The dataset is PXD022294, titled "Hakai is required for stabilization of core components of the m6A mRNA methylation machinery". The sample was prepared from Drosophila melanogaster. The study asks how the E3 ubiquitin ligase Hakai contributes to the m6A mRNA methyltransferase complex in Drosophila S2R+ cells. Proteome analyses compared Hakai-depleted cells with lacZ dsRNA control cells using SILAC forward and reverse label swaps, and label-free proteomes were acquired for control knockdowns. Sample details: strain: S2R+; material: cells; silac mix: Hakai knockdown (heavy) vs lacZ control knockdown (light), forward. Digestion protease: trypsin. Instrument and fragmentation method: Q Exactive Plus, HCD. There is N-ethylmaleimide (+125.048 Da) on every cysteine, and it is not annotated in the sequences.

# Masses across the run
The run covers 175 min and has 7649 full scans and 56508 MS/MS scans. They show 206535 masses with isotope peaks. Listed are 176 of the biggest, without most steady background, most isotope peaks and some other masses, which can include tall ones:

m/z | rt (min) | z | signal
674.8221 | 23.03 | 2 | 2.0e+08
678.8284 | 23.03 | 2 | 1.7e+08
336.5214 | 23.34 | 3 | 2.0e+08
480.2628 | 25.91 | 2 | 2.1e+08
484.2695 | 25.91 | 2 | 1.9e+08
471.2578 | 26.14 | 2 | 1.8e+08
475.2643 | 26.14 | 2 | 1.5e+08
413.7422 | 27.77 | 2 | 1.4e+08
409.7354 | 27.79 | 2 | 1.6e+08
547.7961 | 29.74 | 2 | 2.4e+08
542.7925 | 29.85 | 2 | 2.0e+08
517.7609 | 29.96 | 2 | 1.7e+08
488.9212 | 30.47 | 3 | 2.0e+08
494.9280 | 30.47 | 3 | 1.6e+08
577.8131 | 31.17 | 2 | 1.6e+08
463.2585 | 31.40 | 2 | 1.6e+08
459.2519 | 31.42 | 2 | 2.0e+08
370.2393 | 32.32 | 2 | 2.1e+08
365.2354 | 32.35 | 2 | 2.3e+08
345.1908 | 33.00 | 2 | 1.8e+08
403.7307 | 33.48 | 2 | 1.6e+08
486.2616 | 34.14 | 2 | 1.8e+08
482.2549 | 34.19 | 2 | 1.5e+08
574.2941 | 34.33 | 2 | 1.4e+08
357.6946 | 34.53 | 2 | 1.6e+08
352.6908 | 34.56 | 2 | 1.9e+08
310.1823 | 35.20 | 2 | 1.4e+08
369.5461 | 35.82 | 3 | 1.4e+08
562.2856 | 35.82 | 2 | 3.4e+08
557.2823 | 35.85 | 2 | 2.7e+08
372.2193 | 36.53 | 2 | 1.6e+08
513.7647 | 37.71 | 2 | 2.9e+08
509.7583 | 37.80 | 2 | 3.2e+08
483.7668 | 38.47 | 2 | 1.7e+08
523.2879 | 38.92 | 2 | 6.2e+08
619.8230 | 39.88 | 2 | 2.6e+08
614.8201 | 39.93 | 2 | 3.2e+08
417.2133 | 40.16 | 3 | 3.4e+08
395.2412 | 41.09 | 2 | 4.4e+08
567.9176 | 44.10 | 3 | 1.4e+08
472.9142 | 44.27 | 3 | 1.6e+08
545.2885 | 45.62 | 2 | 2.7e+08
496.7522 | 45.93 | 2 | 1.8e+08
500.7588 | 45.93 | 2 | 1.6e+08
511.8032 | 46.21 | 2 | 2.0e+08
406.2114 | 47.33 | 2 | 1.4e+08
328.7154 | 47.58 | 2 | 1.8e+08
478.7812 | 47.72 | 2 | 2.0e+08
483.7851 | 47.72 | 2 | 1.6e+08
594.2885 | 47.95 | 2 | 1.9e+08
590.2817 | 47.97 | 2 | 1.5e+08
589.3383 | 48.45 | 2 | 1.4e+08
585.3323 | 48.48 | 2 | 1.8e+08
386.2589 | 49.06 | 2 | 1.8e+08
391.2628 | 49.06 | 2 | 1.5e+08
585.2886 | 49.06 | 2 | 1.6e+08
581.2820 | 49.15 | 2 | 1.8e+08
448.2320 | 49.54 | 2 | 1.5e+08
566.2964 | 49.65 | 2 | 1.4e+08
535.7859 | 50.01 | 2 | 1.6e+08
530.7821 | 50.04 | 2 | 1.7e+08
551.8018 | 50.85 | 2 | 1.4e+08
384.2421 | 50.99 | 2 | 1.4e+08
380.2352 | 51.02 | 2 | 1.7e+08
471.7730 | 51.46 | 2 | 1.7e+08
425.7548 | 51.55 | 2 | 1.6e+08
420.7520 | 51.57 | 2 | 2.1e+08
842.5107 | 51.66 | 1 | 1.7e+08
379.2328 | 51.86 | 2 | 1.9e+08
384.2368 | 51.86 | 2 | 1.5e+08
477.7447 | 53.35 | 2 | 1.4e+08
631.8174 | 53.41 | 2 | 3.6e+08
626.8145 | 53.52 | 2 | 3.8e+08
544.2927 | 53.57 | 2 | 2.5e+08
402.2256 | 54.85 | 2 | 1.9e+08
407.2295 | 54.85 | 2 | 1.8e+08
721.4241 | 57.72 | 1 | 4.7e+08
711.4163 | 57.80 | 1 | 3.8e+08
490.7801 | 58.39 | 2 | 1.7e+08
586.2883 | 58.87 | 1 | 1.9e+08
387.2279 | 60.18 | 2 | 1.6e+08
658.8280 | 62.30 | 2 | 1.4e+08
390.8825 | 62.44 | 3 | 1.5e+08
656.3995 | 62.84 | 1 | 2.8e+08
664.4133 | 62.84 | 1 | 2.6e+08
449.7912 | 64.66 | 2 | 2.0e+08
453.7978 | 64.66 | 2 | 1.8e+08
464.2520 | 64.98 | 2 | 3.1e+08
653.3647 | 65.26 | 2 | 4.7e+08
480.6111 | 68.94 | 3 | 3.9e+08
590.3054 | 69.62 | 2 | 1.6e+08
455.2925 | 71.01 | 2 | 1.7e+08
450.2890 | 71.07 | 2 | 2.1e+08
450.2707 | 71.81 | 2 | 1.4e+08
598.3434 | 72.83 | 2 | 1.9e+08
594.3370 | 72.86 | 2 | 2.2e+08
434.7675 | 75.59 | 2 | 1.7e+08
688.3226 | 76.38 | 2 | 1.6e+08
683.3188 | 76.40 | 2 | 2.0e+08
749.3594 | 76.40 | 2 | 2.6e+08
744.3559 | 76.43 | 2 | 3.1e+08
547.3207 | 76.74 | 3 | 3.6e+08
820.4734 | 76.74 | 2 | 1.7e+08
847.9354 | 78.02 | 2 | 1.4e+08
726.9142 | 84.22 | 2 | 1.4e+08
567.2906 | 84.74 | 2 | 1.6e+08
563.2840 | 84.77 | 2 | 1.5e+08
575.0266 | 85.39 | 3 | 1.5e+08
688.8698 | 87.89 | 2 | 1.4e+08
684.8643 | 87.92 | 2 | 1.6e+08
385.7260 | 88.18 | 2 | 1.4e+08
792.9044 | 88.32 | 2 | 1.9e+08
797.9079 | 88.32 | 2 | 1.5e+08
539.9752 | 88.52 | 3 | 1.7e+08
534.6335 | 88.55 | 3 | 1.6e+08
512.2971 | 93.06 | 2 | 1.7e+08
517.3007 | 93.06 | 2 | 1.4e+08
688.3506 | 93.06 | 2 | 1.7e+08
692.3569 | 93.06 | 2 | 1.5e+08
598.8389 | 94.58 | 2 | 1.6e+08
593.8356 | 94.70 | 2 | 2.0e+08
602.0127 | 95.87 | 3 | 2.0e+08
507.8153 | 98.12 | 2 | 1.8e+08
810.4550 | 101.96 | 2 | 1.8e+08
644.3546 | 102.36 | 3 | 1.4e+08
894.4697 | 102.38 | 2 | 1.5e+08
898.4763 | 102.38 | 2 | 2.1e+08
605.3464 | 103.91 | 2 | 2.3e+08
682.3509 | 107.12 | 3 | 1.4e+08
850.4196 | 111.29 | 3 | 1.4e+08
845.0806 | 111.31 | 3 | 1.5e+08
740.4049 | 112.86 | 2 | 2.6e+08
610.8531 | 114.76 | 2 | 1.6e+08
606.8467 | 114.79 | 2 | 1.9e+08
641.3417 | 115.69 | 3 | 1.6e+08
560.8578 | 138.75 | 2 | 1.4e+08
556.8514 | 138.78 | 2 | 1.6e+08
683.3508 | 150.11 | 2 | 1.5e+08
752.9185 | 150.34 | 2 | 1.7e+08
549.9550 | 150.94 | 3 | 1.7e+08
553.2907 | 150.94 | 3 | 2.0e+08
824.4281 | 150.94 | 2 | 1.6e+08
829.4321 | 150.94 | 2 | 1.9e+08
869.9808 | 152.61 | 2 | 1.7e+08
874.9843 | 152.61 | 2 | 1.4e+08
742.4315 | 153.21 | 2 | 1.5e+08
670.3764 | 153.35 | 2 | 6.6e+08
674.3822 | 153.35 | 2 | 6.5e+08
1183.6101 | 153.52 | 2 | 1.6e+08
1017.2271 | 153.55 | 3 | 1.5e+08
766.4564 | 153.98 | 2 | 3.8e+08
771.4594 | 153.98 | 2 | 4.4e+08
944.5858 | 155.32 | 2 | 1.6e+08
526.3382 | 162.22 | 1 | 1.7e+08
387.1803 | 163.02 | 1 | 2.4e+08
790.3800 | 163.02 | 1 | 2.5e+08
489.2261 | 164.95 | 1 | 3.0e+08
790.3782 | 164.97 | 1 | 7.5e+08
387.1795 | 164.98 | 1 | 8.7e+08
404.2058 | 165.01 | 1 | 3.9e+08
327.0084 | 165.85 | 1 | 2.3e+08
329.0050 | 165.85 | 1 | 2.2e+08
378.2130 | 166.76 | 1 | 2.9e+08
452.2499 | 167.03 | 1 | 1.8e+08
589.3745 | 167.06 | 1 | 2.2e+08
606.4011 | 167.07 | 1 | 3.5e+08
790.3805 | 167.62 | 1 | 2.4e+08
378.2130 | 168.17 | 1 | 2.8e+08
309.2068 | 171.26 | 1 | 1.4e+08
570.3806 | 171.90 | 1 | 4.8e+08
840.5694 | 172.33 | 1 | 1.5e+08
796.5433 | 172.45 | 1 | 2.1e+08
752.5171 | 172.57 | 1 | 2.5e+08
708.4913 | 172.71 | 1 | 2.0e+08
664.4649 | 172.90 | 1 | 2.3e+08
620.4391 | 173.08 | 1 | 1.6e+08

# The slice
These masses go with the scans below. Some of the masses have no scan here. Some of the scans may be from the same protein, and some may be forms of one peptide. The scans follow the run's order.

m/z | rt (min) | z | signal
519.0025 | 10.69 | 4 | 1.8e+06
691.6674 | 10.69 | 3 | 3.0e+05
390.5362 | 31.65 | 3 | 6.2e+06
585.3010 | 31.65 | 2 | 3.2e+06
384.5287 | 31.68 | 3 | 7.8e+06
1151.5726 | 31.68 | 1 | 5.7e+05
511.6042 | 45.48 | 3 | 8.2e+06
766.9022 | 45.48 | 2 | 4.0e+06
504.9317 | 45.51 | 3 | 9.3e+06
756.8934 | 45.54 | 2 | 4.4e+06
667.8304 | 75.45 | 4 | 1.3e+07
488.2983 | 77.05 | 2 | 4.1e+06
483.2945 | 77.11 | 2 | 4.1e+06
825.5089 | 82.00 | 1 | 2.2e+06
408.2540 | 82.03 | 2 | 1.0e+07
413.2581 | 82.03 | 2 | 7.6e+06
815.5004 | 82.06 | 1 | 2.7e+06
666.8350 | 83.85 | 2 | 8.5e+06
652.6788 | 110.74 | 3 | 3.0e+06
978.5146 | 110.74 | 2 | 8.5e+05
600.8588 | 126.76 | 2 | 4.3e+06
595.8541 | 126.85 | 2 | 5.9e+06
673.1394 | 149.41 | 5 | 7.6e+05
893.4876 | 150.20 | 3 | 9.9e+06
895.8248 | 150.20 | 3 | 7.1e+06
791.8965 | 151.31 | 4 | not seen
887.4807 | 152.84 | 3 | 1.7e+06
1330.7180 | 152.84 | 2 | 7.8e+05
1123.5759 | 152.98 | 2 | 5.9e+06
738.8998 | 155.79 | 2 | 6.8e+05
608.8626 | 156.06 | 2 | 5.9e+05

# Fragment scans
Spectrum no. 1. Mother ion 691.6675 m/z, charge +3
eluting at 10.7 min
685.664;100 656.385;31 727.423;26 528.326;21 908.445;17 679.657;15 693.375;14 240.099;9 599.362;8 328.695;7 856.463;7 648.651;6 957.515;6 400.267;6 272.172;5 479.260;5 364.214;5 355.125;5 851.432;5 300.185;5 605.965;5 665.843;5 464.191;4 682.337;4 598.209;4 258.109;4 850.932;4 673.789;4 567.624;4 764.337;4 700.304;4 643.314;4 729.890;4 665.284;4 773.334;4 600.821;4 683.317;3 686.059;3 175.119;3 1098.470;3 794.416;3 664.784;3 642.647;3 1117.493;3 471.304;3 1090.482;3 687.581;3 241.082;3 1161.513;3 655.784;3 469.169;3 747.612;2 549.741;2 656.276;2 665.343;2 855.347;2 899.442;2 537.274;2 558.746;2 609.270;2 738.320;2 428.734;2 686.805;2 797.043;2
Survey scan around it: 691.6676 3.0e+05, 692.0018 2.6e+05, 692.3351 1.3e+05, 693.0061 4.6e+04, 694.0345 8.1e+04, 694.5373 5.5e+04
Best hit: EQDNEKEKDTEAGAGAKPR
How sure: 99%
Assignments: 175.119 [y1] | 240.099 [b2-H2O] | 241.082 [b2-NH3] | 258.109 [b2] | 272.172 [y2] | 300.185 [y6++] | 328.695 [y7++] | 355.125 [b3-H2O] | 364.214 [y8++] | 400.267 [y3] | 428.734 [y9++] | 469.169 [b4-H2O] | 471.304 [y4] | 479.260 [y10++] | 528.326 [y5] | 549.741 [b9-H2O++] | 558.746 [b9++] | 567.624 [y16+++] | 598.209 [b5-H2O] | 599.362 [y6] | 600.821 [y12++] | 605.965 [y17+++] | 609.270 [b10++] | 648.651 [y18+++] | 656.385 [y7] | 664.784 [b11-H2O++] | 665.284 [b11-H2O++ isotope] | 665.343 [y13++] | 673.789 [b11++] | 685.664 [prec-H2O+++] | 700.304 [b12-H2O++] | 727.423 [y8] | 764.337 [b14-H2O++] | 773.334 [b14++] | 850.932 [y16++] | 851.432 [y16++ isotope] | 855.347 [b7-H2O] | 856.463 [y9] | 899.442 [y17-H2O++] | 908.445 [y17++] | 957.515 [y10] | 1098.470 [b9-H2O]

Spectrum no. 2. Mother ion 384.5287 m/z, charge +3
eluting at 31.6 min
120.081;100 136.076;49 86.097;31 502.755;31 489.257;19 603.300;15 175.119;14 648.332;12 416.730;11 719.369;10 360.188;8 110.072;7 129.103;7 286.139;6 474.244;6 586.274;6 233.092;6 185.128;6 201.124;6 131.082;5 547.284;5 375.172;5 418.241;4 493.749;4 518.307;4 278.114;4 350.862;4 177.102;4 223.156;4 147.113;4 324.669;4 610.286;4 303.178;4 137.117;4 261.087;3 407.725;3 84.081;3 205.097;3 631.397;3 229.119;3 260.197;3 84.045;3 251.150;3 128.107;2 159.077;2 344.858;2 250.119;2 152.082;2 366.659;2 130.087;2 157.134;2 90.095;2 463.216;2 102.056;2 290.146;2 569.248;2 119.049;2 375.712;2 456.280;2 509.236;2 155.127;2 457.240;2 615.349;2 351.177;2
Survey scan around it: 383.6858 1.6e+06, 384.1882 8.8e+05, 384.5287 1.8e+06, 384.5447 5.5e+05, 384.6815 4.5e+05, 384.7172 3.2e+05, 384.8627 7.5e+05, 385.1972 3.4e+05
Best hit: FGDLATEKDR
How sure: 99%
Assignments: 84.045 [imm. E-H2O] | 84.081 [imm. K-NH3] | 86.097 [imm. L/I] | 102.056 [imm. E] | 120.081 [imm. F] | 157.134 [internal LA-CO] | 175.119 [y1] | 177.102 [a2] | 185.128 [internal LA] | 201.124 [internal DL-CO] | 205.097 [b2] | 229.119 [internal DL] | 286.139 [internal GDL] | 290.146 [y2] | 324.669 [y5++] | 360.188 [y6++] | 407.725 [y7-H2O++] | 416.730 [y7++] | 418.241 [y3] | 474.244 [y8++] | 493.749 [y9-H2O++] | 502.755 [y9++] | 547.284 [y4] | 648.332 [y5] | 719.369 [y6]

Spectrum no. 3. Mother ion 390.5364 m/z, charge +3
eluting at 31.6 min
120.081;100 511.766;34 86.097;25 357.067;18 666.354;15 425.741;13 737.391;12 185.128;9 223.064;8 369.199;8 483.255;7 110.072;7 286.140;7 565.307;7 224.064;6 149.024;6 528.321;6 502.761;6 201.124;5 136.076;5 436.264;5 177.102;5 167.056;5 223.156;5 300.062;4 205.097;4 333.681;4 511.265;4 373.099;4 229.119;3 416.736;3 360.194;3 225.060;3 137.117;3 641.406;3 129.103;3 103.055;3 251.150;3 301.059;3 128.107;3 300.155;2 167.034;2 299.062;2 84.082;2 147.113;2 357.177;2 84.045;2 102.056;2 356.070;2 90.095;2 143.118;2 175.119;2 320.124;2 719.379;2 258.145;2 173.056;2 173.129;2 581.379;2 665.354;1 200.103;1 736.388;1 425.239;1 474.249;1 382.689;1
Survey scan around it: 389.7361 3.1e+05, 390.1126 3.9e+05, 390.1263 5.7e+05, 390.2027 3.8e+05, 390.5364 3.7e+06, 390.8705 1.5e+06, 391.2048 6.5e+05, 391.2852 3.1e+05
Compared with scan 2, the neutral mass is about 18.02 Da heavier. The peaks in common include that scan's b2. Moved by the same mass, divided by the ion's charge: scan 2's y3 to 436.264, y4 to 565.307, y5 to 666.354, y5++ to 333.681, y6 to 737.391.
Best hit: FGDLATEK(+8)DR(+10)
How sure: 99%
Assignments: 84.045 [imm. E-H2O] | 86.097 [imm. L/I] | 102.056 [imm. E] | 120.081 [imm. F] | 173.056 [internal GD] | 177.102 [a2] | 185.128 [y1] | 201.124 [internal DL-CO] | 205.097 [b2] | 229.119 [internal DL] | 286.140 [internal GDL] | 300.155 [y2] | 320.124 [b3] | 333.681 [y5++] | 357.177 [internal GDLA] | 360.194 [y6-H2O++] | 369.199 [y6++] | 416.736 [y7-H2O++] | 425.741 [y7++] | 436.264 [y3] | 474.249 [y8-H2O++] | 483.255 [y8++] | 502.761 [y9-H2O++] | 511.766 [y9++] | 565.307 [y4] | 666.354 [y5] | 719.379 [y6-H2O] | 737.391 [y6]

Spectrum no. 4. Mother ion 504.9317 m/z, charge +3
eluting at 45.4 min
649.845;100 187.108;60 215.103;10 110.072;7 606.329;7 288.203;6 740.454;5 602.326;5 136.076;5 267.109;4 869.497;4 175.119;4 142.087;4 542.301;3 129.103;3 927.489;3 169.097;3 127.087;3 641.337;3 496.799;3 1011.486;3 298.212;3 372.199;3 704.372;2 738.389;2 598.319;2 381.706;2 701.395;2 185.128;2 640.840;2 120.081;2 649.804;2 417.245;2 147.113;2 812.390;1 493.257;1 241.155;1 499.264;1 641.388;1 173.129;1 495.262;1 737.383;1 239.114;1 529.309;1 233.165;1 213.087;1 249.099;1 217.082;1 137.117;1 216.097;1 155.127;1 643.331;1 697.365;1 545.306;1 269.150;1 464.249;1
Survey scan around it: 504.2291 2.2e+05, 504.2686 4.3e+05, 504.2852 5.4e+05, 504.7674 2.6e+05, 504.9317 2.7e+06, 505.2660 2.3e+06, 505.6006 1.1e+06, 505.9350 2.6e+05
Best hit: DVSQRPEVGQELR
How sure: 99%
Assignments: 175.119 [y1] | 187.108 [a2] | 215.103 [b2] | 216.097 [internal SQ] | 288.203 [y2] | 372.199 [internal SQR] | 417.245 [y3] | 464.249 [y8++] | 542.301 [y9++] | 545.306 [y4] | 602.326 [y5] | 606.329 [y10++] | 640.840 [y11-H2O++] | 641.337 [y11-NH3++] | 649.845 [y11++] | 701.395 [y6] | 812.390 [b7] | 927.489 [y8]

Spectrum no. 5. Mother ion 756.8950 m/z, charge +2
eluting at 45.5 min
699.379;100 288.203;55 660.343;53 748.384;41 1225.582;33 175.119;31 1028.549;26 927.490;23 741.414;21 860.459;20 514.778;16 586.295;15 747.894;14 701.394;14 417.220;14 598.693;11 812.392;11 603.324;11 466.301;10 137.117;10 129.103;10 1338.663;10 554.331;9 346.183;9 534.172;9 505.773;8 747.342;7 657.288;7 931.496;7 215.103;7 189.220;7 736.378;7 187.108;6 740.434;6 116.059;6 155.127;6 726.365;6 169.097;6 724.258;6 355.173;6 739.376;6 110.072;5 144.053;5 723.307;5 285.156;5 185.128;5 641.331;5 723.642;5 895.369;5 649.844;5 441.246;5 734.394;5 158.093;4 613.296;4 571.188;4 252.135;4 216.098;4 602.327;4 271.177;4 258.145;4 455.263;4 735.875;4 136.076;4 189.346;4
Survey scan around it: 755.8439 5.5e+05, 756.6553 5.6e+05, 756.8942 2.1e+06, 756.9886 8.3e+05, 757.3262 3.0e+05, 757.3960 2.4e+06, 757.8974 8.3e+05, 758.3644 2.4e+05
The same neutral mass as scan 4, in a different charge state and at about the same time. The peaks in common include that scan's b2, b7, y1, y2, y5, y6, y8 and y11++.
Best hit: DVSQRPEVGQELR
How sure: 99%
Assignments: 158.093 [y1-NH3] | 175.119 [y1] | 187.108 [a2] | 215.103 [b2] | 216.098 [internal SQ] | 271.177 [y2-NH3] | 285.156 [internal VGQ] | 288.203 [y2] | 586.295 [b5] | 602.327 [y5] | 613.296 [b11++] | 641.331 [y11-NH3++] | 649.844 [y11++] | 699.379 [y12++] | 701.394 [y6] | 747.894 [prec-H2O++] | 748.384 [prec-NH3++] | 812.392 [b7] | 927.490 [y8] | 1225.582 [b11] | 1338.663 [b12]

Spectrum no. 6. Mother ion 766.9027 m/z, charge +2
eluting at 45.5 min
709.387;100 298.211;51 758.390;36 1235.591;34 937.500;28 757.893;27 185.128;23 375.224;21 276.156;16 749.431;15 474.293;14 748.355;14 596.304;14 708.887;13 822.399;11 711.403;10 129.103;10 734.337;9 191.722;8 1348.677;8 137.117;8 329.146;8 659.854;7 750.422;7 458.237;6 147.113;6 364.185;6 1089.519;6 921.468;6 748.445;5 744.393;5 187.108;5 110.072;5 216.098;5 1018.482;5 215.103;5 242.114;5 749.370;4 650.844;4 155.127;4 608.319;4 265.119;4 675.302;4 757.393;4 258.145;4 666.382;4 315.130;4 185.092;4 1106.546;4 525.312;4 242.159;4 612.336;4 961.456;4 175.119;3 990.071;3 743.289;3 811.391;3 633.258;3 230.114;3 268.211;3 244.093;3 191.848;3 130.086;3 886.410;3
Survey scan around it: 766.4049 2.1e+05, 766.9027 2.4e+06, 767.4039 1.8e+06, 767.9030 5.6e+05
Relative to scan 5, the neutral mass is about 20.02 Da heavier. Shared peaks include that scan's b2. Shifted by that mass, divided by the ion's charge: scan 5's y11++ to 659.854, y12++ to 709.387.
Best hit: DVSQR(+10)PEVGQELR(+10)
How sure: 99%
Assignments: 185.128 [y1] | 187.108 [a2] | 215.103 [b2] | 216.098 [internal SQ] | 298.211 [y2] | 315.130 [internal GQE] | 596.304 [b5] | 612.336 [y5] | 650.844 [y11-H2O++] | 659.854 [y11++] | 709.387 [y12++] | 711.403 [y6] | 757.893 [prec-H2O++] | 758.390 [prec-NH3++] | 822.399 [b7] | 921.468 [b8] | 937.500 [y8] | 961.456 [b9-NH3] | 1089.519 [b10-NH3] | 1106.546 [b10] | 1235.591 [b11] | 1348.677 [b12]

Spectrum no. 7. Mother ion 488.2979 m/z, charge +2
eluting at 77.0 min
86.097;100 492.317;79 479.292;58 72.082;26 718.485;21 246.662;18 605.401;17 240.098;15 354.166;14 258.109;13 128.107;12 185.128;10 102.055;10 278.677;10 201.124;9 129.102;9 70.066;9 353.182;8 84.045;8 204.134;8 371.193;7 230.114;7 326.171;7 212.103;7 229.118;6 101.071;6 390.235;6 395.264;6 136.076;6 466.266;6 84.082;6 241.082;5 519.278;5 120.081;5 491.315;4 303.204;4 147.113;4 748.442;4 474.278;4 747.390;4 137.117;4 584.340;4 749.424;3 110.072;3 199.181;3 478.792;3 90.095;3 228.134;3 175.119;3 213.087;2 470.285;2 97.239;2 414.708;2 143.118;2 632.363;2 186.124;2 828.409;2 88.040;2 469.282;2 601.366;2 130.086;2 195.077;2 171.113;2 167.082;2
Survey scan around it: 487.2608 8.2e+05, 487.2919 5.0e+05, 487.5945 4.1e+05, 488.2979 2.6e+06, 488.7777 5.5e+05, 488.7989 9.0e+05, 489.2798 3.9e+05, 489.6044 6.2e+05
Best hit: QEILPPLR(+10)
How sure: 99%
Assignments: 70.066 [imm. P] | 84.045 [imm. E-H2O] | 86.097 [imm. L/I] | 101.071 [a1] | 102.055 [imm. E] | 185.128 [y1] | 230.114 [a2] | 240.098 [b2-H2O] | 241.082 [b2-NH3] | 246.662 [y4++] | 258.109 [b2] | 303.204 [y5++] | 353.182 [b3-H2O] | 354.166 [b3-NH3] | 371.193 [b3] | 395.264 [y3] | 466.266 [b4-H2O] | 479.292 [prec-H2O++] | 492.317 [y4] | 605.401 [y5] | 718.485 [y6]

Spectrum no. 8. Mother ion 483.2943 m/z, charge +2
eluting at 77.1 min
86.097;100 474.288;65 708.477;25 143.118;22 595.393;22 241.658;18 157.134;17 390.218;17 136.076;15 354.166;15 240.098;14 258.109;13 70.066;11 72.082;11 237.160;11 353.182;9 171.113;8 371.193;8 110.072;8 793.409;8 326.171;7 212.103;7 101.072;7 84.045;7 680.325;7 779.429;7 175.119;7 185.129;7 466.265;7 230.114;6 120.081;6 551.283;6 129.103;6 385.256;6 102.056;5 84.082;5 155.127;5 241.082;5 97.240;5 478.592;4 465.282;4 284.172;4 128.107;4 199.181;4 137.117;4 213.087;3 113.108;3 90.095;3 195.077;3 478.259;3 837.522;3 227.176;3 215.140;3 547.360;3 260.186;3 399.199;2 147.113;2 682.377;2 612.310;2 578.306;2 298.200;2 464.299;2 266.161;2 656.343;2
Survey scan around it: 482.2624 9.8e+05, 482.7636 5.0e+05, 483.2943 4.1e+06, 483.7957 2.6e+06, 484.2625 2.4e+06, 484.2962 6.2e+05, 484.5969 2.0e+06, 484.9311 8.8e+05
Against scan 7, the neutral mass is about 10.01 Da lighter. The peaks in common include scan 7's b2 and b3. Moved by the same mass, divided by the ion's charge: scan 7's y1 to 175.119, y3 to 385.256, y4++ to 241.658, y5 to 595.393, y5++ to 298.200.
Best hit: QEILPPLR
How sure: 99%
Assignments: 70.066 [imm. P] | 84.045 [imm. E-H2O] | 86.097 [imm. L/I] | 101.072 [a1] | 102.056 [imm. E] | 175.119 [y1] | 199.181 [internal IL-CO] | 227.176 [internal IL] | 230.114 [a2] | 240.098 [b2-H2O] | 241.082 [b2-NH3] | 241.658 [y4++] | 258.109 [b2] | 298.200 [y5++] | 353.182 [b3-H2O] | 354.166 [b3-NH3] | 371.193 [b3] | 385.256 [y3] | 464.299 [y4-H2O] | 465.282 [y4-NH3] | 466.265 [b4-H2O] | 474.288 [prec-H2O++] | 595.393 [y5] | 708.477 [y6] | 837.522 [y7]

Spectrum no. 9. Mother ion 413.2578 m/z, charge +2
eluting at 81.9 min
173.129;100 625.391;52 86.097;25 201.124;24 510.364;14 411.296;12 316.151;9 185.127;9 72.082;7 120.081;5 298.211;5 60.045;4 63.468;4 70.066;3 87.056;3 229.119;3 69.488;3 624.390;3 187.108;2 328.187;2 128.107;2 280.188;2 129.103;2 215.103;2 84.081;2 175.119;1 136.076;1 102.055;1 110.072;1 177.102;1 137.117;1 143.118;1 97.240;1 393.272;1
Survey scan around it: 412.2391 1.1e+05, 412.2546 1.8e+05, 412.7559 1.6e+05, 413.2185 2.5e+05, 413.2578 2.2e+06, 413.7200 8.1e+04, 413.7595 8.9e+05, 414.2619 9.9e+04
Best hit: SLDVLLR(+10)
How sure: 99%
Assignments: 60.045 [a1] | 72.082 [imm. V] | 86.097 [imm. L/I] | 173.129 [a2] | 185.127 [y1] | 187.108 [internal DV-CO] | 201.124 [b2] | 215.103 [internal DV] | 229.119 [internal LD] | 298.211 [y2] | 316.151 [b3] | 328.187 [internal LDV] | 411.296 [y3] | 510.364 [y4] | 625.391 [y5]

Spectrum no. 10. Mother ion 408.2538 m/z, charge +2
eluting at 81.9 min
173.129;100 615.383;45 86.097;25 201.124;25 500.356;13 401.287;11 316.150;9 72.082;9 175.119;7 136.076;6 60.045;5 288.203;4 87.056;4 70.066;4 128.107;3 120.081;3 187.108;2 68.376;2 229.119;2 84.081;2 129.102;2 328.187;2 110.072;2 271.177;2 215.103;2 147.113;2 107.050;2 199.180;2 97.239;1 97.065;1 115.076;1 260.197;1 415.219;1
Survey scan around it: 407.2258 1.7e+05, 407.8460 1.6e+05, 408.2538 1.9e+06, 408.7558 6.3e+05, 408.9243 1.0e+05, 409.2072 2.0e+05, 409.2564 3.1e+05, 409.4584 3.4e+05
Compared with scan 9, the neutral mass is about 10.01 Da lighter. Recurring here: that scan's b2 and b3. Moved by the same mass: that scan's y1 to 175.119, y2 to 288.203, y3 to 401.287, y4 to 500.356, y5 to 615.383.
Best hit: SLDVLLR
How sure: 99%
Assignments: 60.045 [a1] | 72.082 [imm. V] | 86.097 [imm. L/I] | 173.129 [a2] | 175.119 [y1] | 187.108 [internal DV-CO] | 201.124 [b2] | 215.103 [internal DV] | 229.119 [internal LD] | 271.177 [y2-NH3] | 288.203 [y2] | 316.150 [b3] | 328.187 [internal LDV] | 401.287 [y3] | 415.219 [b4] | 500.356 [y4] | 615.383 [y5]

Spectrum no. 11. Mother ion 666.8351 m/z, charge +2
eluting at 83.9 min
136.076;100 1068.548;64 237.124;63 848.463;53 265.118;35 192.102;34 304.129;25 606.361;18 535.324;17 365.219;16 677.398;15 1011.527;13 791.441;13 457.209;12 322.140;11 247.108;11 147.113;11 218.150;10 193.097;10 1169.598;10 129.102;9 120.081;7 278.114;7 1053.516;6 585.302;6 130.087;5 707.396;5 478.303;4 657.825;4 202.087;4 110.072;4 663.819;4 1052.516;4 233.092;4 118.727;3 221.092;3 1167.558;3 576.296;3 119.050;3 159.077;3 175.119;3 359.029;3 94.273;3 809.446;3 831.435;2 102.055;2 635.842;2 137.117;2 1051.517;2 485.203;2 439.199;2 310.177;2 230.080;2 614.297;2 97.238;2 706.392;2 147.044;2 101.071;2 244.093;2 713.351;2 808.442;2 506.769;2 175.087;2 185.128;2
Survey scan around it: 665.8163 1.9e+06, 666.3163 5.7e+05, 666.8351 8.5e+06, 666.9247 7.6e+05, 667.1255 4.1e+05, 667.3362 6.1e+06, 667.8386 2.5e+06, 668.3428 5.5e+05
Best hit: YTGYGNAAGLFAK
How sure: 99%
Assignments: 120.081 [imm. F] | 129.102 [y1-H2O] | 130.087 [y1-NH3] | 136.076 [imm. Y] | 147.113 [y1] | 159.077 [internal TG] | 193.097 [internal GY-CO] | 218.150 [y2] | 221.092 [internal GY] | 237.124 [a2] | 247.108 [b2-H2O] | 265.118 [b2] | 278.114 [internal GYG] | 304.129 [b3-H2O] | 322.140 [b3] | 365.219 [y3] | 457.209 [a4] | 478.303 [y4] | 485.203 [b4] | 535.324 [y5] | 576.296 [y12-H2O++] | 585.302 [y12++] | 606.361 [y6] | 657.825 [prec-H2O++] | 677.398 [y7] | 791.441 [y8] | 831.435 [y9-NH3] | 848.463 [y9] | 1011.527 [y10] | 1051.517 [y11-NH3] | 1068.548 [y11] | 1169.598 [y12]

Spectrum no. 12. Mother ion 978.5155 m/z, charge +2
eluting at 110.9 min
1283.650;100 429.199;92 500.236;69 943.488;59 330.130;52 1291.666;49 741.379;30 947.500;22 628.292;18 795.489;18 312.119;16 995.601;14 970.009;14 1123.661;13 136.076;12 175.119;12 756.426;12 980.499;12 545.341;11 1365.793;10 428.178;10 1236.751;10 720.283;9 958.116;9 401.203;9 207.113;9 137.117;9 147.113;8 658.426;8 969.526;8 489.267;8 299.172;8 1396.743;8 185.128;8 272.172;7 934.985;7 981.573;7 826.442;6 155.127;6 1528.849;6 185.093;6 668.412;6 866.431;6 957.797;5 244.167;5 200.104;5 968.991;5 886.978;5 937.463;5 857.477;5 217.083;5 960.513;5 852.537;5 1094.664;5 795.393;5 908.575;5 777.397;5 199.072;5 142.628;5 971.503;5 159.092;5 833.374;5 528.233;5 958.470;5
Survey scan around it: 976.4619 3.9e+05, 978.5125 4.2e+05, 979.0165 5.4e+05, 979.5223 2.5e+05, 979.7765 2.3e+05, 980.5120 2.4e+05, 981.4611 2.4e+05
Best hit: SPNEYEIQSLHLTGVLR
How sure: 99%
Assignments: 136.076 [imm. Y] | 175.119 [y1] | 185.093 [b2] | 428.178 [b4] | 545.341 [y5] | 658.426 [y6] | 720.283 [b6] | 795.489 [y7] | 833.374 [b7] | 908.575 [y8] | 970.009 [prec-NH3++] | 995.601 [y9] | 1123.661 [y10] | 1236.751 [y11] | 1365.793 [y12] | 1528.849 [y13]

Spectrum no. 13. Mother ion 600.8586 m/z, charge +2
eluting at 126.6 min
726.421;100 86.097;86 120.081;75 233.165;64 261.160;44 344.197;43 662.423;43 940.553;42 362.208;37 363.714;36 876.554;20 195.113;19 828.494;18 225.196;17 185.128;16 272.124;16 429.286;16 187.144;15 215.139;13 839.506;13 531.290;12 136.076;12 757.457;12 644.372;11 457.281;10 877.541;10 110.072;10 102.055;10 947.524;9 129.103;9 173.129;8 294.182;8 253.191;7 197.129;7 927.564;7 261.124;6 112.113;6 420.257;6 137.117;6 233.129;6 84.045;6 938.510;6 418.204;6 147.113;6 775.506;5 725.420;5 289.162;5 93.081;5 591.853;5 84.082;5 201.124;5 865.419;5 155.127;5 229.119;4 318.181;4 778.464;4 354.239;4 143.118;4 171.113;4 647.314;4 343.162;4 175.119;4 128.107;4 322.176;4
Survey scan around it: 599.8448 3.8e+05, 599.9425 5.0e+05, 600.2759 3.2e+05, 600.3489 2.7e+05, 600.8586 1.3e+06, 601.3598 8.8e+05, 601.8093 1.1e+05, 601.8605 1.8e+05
Best hit: FLTLPAM(ox)ILR(+10)
How sure: 50%
Assignments: 86.097 [imm. L/I] | 120.081 [imm. F] | 185.128 [y1] | 187.144 [internal LT-CO] | 197.129 [internal LT-H2O] | 215.139 [internal LT] | 233.165 [a2] | 261.160 [b2] | 344.197 [b3-H2O] | 362.208 [b3] | 363.714 [y6++] | 420.257 [y7++] | 457.281 [b4-H2O] | 591.853 [prec-H2O++] | 662.423 [y6-CH4SO] | 726.421 [y6] | 775.506 [y7-CH4SO] | 839.506 [y7] | 876.554 [y8-CH4SO] | 940.553 [y8]

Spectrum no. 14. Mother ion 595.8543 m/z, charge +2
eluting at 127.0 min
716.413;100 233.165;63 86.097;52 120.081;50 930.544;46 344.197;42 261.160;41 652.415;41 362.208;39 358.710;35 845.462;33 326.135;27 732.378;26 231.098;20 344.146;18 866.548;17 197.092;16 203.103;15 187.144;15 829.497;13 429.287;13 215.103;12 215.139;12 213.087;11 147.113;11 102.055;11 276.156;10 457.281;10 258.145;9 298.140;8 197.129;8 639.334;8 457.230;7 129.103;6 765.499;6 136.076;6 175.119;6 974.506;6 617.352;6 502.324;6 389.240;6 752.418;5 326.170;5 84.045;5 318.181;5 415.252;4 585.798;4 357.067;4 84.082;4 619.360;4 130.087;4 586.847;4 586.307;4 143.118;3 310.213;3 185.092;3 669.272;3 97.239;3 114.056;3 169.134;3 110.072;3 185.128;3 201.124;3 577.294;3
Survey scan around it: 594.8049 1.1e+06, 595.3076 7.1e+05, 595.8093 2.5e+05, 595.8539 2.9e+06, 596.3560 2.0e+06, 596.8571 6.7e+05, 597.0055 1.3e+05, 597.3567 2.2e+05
Best hit: FLTLPAM(ox)ILR
How sure: 99%
Assignments: 86.097 [imm. L/I] | 120.081 [imm. F] | 175.119 [y1] | 187.144 [internal LT-CO] | 197.129 [internal LT-H2O] | 215.139 [internal LT] | 233.165 [a2] | 261.160 [b2] | 344.197 [b3-H2O] | 358.710 [y6++] | 362.208 [b3] | 415.252 [y7++] | 457.281 [b4-H2O] | 586.847 [prec-H2O++] | 619.360 [y5] | 652.415 [y6-CH4SO] | 716.413 [y6] | 765.499 [y7-CH4SO] | 829.497 [y7] | 866.548 [y8-CH4SO] | 930.544 [y8]

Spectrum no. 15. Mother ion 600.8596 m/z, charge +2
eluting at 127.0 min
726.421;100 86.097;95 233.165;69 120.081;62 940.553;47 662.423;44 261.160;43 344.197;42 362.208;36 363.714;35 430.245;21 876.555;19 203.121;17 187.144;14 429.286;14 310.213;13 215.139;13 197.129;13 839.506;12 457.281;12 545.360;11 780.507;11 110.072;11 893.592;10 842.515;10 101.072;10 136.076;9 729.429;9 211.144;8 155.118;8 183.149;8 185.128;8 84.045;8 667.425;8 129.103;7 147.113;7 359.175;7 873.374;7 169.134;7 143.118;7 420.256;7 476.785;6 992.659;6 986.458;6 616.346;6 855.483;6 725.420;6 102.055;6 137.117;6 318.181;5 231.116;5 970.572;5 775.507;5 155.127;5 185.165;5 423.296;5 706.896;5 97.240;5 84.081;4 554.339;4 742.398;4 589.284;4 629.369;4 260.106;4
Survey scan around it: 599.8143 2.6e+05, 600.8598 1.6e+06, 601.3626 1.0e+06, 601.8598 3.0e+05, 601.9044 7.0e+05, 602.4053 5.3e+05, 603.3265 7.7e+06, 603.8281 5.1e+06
Relative to scan 14, this peptide measures about 10.01 Da heavier. Recurring here: scan 14's b2 and b3. Moved by the same mass, divided by the ion's charge: that scan's y1 to 185.128, y5 to 629.369, y6 to 726.421, y6++ to 363.714, y7 to 839.506.
Best hit: FLTLPAM(ox)ILR(+10)
How sure: 98%
Assignments: 86.097 [imm. L/I] | 120.081 [imm. F] | 183.149 [internal LP-CO] | 185.128 [y1] | 187.144 [internal LT-CO] | 197.129 [internal LT-H2O] | 211.144 [internal LP] | 215.139 [internal LT] | 233.165 [a2] | 261.160 [b2] | 344.197 [b3-H2O] | 362.208 [b3] | 363.714 [y6++] | 420.256 [y7++] | 457.281 [b4-H2O] | 554.339 [b5-H2O] | 629.369 [y5] | 662.423 [y6-CH4SO] | 726.421 [y6] | 775.507 [y7-CH4SO] | 839.506 [y7] | 876.555 [y8-CH4SO] | 940.553 [y8]

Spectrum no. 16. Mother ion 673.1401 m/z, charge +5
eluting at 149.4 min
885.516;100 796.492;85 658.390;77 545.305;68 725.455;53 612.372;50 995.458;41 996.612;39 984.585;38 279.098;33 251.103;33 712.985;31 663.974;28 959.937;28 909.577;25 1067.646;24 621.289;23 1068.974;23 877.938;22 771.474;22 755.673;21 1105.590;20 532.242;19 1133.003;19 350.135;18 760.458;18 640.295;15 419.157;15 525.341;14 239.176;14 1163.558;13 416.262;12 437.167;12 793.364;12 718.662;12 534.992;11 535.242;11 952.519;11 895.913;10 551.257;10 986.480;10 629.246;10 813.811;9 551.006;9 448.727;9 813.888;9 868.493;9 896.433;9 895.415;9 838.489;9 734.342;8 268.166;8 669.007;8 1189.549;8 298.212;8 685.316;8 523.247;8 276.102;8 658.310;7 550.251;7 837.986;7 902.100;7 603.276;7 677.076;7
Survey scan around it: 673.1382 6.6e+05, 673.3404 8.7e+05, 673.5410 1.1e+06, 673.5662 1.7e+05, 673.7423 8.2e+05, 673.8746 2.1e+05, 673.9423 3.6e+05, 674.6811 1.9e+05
Best hit: SKSHLDDISEEQKEYEAM(ox)QLVNLIEQLR
How sure: 99%
Assignments: 276.102 [internal M(ox)Q] | 416.262 [y3] | 448.727 [b8++] | 545.305 [y4] | 550.251 [internal KEYE] | 621.289 [b11++] | 640.295 [b16+++] | 658.390 [y5] | 663.974 [b17+++] | 685.316 [b12++] | 712.985 [b18+++] | 755.673 [b19+++] | 771.474 [y6] | 793.364 [b20+++] | 813.888 [b14++] | 868.493 [y7-NH3] | 885.516 [y7] | 895.415 [b15++] | 895.913 [b15++ isotope] | 902.100 [b23+++] | 959.937 [b16++] | 984.585 [y8] | 995.458 [b17++] | 1068.974 [b18++] | 1133.003 [b19++] | 1189.549 [b20++]

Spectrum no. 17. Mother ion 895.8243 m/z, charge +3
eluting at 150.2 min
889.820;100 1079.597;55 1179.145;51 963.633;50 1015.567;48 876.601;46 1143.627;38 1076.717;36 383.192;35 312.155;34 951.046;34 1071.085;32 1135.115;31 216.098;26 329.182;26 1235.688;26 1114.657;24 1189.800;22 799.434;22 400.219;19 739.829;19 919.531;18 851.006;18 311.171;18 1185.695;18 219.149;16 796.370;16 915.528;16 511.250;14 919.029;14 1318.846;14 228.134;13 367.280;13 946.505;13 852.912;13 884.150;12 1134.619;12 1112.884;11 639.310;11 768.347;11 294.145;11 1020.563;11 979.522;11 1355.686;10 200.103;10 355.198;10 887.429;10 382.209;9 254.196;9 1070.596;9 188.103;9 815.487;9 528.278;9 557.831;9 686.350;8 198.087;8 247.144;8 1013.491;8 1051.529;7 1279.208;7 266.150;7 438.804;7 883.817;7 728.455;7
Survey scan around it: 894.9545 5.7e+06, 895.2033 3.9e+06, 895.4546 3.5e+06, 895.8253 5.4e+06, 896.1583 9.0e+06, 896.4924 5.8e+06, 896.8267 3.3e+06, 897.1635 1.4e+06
Best hit: QSLAQQEAEASSHELLSPVLTVLVK(+8)
How sure: 99%
Assignments: 188.103 [a2] | 198.087 [b2-H2O] | 200.103 [internal AQ] | 216.098 [b2] | 254.196 [y2] | 311.171 [b3-H2O] | 312.155 [b3-NH3] | 329.182 [b3] | 367.280 [y3] | 382.209 [b4-H2O] | 383.192 [b4-NH3] | 400.219 [b4] | 438.804 [y8++] | 511.250 [b5-NH3] | 528.278 [b5] | 639.310 [b6-NH3] | 728.455 [y13++] | 739.829 [b14-H2O++] | 768.347 [b7-NH3] | 796.370 [b15-H2O++] | 815.487 [y15++] | 851.006 [y16++] | 852.912 [b16-H2O++] | 876.601 [y8] | 889.820 [prec-H2O+++] | 915.528 [y17++] | 951.046 [y18++] | 963.633 [y9] | 1015.567 [y19++] | 1051.529 [b20-NH3++] | 1070.596 [y20-H2O++] | 1071.085 [y20-NH3++] | 1076.717 [y10] | 1079.597 [y20++] | 1134.619 [y21-H2O++] | 1135.115 [y21-NH3++] | 1143.627 [y21++] | 1179.145 [y22++] | 1189.800 [y11] | 1235.688 [y23++] | 1279.208 [y24++] | 1318.846 [y12]

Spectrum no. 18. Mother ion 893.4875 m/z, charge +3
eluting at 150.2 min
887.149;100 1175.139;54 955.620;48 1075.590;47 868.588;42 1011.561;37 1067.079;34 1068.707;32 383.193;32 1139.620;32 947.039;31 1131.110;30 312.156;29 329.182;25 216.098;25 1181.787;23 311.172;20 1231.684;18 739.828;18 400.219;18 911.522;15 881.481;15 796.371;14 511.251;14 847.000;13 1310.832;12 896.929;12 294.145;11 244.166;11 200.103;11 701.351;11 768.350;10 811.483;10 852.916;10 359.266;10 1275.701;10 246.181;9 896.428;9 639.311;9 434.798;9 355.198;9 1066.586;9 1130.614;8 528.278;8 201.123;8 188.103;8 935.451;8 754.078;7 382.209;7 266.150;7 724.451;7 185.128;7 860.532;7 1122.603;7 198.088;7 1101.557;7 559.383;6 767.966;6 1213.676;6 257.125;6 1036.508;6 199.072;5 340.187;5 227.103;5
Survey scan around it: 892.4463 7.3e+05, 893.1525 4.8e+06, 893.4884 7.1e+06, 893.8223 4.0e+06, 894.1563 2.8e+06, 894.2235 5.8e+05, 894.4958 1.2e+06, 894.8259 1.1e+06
Best hit: QSLAQQEAEASSHELLSPVLTVLVK via the M+1 peak
How sure: 99%
Assignments: 185.128 [internal LA] | 188.103 [a2] | 198.088 [b2-H2O] | 199.072 [b2-NH3] | 200.103 [internal AQ] | 201.123 [internal SL] | 216.098 [b2] | 246.181 [y2] | 257.125 [internal QQ] | 311.172 [b3-H2O] | 312.156 [b3-NH3] | 329.182 [b3] | 359.266 [y3] | 382.209 [b4-H2O] | 383.193 [b4-NH3] | 400.219 [b4] | 434.798 [y8++] | 511.251 [b5-NH3] | 528.278 [b5] | 559.383 [y5] | 639.311 [b6-NH3] | 724.451 [y13++] | 739.828 [b14-H2O++] | 767.966 [y14++] | 768.350 [b7-NH3] | 796.371 [b15-H2O++] | 811.483 [y15++] | 847.000 [y16++] | 852.916 [b16-H2O++] | 868.588 [y8] | 887.149 [prec-H2O+++] | 896.428 [b17-H2O++] | 896.929 [b17-NH3++] | 911.522 [y17++] | 947.039 [y18++] | 955.620 [y9] | 1011.561 [y19++] | 1066.586 [y20-H2O++] | 1067.079 [y20-NH3++] | 1068.707 [y10] | 1075.590 [y20++] | 1101.557 [b21-H2O++] | 1130.614 [y21-H2O++] | 1131.110 [y21-NH3++] | 1139.620 [y21++] | 1175.139 [y22++] | 1181.787 [y11] | 1231.684 [y23++] | 1310.832 [y12]

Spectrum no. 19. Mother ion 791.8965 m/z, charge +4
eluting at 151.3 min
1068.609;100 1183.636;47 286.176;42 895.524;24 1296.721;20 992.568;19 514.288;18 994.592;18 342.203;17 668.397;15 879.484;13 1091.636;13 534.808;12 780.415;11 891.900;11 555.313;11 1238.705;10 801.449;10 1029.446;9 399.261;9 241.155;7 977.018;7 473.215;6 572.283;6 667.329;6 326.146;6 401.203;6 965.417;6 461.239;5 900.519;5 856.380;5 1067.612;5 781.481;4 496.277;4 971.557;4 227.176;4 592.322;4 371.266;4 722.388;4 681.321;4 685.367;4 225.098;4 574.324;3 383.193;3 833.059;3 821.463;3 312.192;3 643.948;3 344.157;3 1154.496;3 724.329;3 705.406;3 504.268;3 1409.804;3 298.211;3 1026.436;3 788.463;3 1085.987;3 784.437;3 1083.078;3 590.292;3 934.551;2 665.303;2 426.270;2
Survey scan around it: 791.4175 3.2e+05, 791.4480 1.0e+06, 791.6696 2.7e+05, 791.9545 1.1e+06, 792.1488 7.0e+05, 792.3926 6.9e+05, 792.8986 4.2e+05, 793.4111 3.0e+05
Best hit: SHLDDISEEQK(+8)EYEAM(ox)QLVNLIEQLR(+10)
How sure: 99%
Assignments: 225.098 [b2] | 298.211 [y2] | 426.270 [y3] | 555.313 [y4] | 643.948 [b16+++] | 668.397 [y5] | 681.321 [b6] | 724.329 [b18+++] | 781.481 [y6] | 833.059 [b21+++] | 856.380 [b14++] | 891.900 [b15++] | 895.524 [y7] | 965.417 [b16++] | 994.592 [y8] | 1026.436 [b9] | 1029.446 [b17++] | 1085.987 [b18++] | 1154.496 [b10]

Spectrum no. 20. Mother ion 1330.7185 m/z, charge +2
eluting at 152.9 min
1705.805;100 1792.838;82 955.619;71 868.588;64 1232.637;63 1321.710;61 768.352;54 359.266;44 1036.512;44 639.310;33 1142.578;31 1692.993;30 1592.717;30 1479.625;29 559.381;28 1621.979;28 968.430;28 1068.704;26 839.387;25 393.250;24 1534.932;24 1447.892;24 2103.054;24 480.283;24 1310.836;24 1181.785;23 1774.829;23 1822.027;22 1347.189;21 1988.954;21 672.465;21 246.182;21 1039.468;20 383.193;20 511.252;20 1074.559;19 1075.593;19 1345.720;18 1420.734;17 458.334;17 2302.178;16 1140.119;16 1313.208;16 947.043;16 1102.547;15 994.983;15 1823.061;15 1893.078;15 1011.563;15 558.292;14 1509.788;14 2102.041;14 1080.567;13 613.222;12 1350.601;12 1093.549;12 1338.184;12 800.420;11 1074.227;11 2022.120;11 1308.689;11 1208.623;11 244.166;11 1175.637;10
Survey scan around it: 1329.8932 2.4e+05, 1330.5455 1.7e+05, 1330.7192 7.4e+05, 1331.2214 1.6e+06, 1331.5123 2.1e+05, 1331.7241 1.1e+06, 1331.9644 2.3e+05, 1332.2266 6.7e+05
Best hit: (pyro)-QSLAQQEAEASSHELLSPVLTVLVK
How sure: 99%
Assignments: 246.182 [y2] | 359.266 [y3] | 383.193 [b4] | 458.334 [y4] | 511.252 [b5] | 559.381 [y5] | 639.310 [b6] | 672.465 [y6] | 768.352 [b7] | 839.387 [b8] | 868.588 [y8] | 947.043 [y18++] | 955.619 [y9] | 968.430 [b9] | 994.983 [b19++] | 1011.563 [y19++] | 1039.468 [b10] | 1068.704 [y10] | 1075.593 [y20++] | 1093.549 [b21-NH3++] | 1142.578 [b22-H2O++] | 1181.785 [y11] | 1310.836 [y12] | 1321.710 [prec-H2O++] | 1350.601 [b13] | 1447.892 [y13] | 1479.625 [b14] | 1534.932 [y14] | 1592.717 [b15] | 1692.993 [y16] | 1705.805 [b16] | 1774.829 [b17-H2O] | 1792.838 [b17] | 1822.027 [y17] | 1893.078 [y18] | 1988.954 [b19] | 2022.120 [y19] | 2102.041 [b20] | 2103.054 [b20 isotope] | 2302.178 [b22]

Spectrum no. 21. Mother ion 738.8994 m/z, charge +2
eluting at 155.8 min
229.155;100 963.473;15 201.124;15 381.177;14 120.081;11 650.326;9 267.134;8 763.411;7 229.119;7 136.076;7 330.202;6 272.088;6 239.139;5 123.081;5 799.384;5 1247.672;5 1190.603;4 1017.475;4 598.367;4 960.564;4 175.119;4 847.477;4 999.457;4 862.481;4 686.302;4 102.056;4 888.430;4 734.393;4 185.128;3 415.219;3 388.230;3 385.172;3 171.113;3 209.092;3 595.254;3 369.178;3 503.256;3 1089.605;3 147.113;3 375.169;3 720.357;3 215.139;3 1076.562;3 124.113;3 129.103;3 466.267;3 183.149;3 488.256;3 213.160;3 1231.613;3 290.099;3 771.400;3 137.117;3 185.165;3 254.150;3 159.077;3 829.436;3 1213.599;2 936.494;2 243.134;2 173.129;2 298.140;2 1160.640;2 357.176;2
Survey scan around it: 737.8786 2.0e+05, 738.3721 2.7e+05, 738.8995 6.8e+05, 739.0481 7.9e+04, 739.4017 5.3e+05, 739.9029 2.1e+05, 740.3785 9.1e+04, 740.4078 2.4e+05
Best hit: DLSAELLFVLCK via the M+1 peak
How sure: 99%
Assignments: 102.056 [imm. E] | 120.081 [imm. F] | 129.103 [y1-H2O] | 147.113 [y1] | 201.124 [a2] | 229.119 [b2] | 298.140 [b3-H2O] | 369.178 [b4-H2O] | 375.169 [y2] | 488.256 [y3] | 734.393 [y5] | 847.477 [y6] | 960.564 [y7] | 1089.605 [y8] | 1160.640 [y9] | 1247.672 [y10]

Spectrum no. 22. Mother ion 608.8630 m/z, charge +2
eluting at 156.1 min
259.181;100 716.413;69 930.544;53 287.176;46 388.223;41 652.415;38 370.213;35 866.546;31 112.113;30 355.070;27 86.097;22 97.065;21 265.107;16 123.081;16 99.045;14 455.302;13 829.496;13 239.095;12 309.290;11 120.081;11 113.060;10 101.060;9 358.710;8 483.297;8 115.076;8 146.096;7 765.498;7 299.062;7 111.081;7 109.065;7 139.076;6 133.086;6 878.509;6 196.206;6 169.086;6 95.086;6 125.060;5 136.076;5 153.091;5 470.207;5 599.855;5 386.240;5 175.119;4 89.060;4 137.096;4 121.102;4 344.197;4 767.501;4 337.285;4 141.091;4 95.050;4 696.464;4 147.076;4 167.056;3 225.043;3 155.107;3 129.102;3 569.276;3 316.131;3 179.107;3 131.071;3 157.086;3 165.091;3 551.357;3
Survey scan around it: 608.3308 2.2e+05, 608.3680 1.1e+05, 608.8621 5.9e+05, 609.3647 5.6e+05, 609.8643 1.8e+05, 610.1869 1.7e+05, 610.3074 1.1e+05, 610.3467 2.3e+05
Best hit: (+26)-FLTLPAM(ox)ILR
How sure: 30%
Assignments: 86.097 [imm. L/I] | 120.081 [imm. F] | 146.096 [a1] | 175.119 [y1] | 259.181 [a2] | 287.176 [b2] | 316.131 [internal PAM(ox)] | 358.710 [y6++] | 370.213 [b3-H2O] | 388.223 [b3] | 483.297 [b4-H2O] | 599.855 [prec-H2O++] | 652.415 [y6-CH4SO] | 716.413 [y6] | 765.498 [y7-CH4SO] | 829.496 [y7] | 866.546 [y8-CH4SO] | 930.544 [y8]

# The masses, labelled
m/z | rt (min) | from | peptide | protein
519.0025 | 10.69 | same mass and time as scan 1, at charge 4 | EQDNEKEKDTEAGAGAKPR | ric8a
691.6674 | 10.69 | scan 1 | EQDNEKEKDTEAGAGAKPR | ric8a
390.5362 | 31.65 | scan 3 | FGDLATEK(+8)DR(+10) | ric8a
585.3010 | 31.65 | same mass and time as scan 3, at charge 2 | FGDLATEK(+8)DR(+10) | ric8a
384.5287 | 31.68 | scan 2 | FGDLATEKDR | ric8a
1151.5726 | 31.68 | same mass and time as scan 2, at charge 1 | FGDLATEKDR | ric8a
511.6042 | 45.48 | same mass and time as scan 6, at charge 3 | DVSQR(+10)PEVGQELR(+10) | ric8a
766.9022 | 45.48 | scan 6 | DVSQR(+10)PEVGQELR(+10) | ric8a
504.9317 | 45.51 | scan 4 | DVSQRPEVGQELR | ric8a
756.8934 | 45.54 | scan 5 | DVSQRPEVGQELR | ric8a
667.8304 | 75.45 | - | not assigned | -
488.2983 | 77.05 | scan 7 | QEILPPLR(+10) | ric8a
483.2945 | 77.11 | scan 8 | QEILPPLR | ric8a
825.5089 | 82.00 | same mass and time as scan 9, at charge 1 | SLDVLLR(+10) | ric8a
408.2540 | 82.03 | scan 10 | SLDVLLR | ric8a
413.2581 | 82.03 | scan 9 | SLDVLLR(+10) | ric8a
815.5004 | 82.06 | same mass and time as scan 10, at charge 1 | SLDVLLR | ric8a
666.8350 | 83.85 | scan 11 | YTGYGNAAGLFAK | ric8a
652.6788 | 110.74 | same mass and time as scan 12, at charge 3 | SPNEYEIQSLHLTGVLR | ric8a
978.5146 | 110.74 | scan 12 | SPNEYEIQSLHLTGVLR | ric8a
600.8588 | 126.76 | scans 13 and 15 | FLTLPAM(ox)ILR(+10) | ric8a
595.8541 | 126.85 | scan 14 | FLTLPAM(ox)ILR | ric8a
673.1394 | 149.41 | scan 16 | SKSHLDDISEEQKEYEAM(ox)QLVNLIEQLR | ric8a
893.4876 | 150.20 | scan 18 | QSLAQQEAEASSHELLSPVLTVLVK via the M+1 peak | ric8a
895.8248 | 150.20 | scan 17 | QSLAQQEAEASSHELLSPVLTVLVK(+8) | ric8a
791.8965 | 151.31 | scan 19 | SHLDDISEEQK(+8)EYEAM(ox)QLVNLIEQLR(+10) | ric8a
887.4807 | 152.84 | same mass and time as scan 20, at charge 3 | (pyro)-QSLAQQEAEASSHELLSPVLTVLVK | ric8a
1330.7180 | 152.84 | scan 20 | (pyro)-QSLAQQEAEASSHELLSPVLTVLVK | ric8a
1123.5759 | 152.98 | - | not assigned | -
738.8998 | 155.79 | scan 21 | DLSAELLFVLCK via the M+1 peak | ric8a
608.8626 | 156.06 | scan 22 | (+26)-FLTLPAM(ox)ILR (only a guess) | ric8a, if the peptide is right

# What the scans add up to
- Scans 1, 2, 3, 4, 5, 6, 7, 8, 9, 10, 11, 12, 14, 15, 16, 17, 18, 19, 20 and 21: 12 peptides of Chaperone Ric-8 (ric8a, Q9W358). These scans cover residues 246-262, 268-277, 314-332, 346-352, 356-380, 394-414, 420-441, 450-462 and 506-533 of its 573 residues. Scans 13 and 22 may belong here too.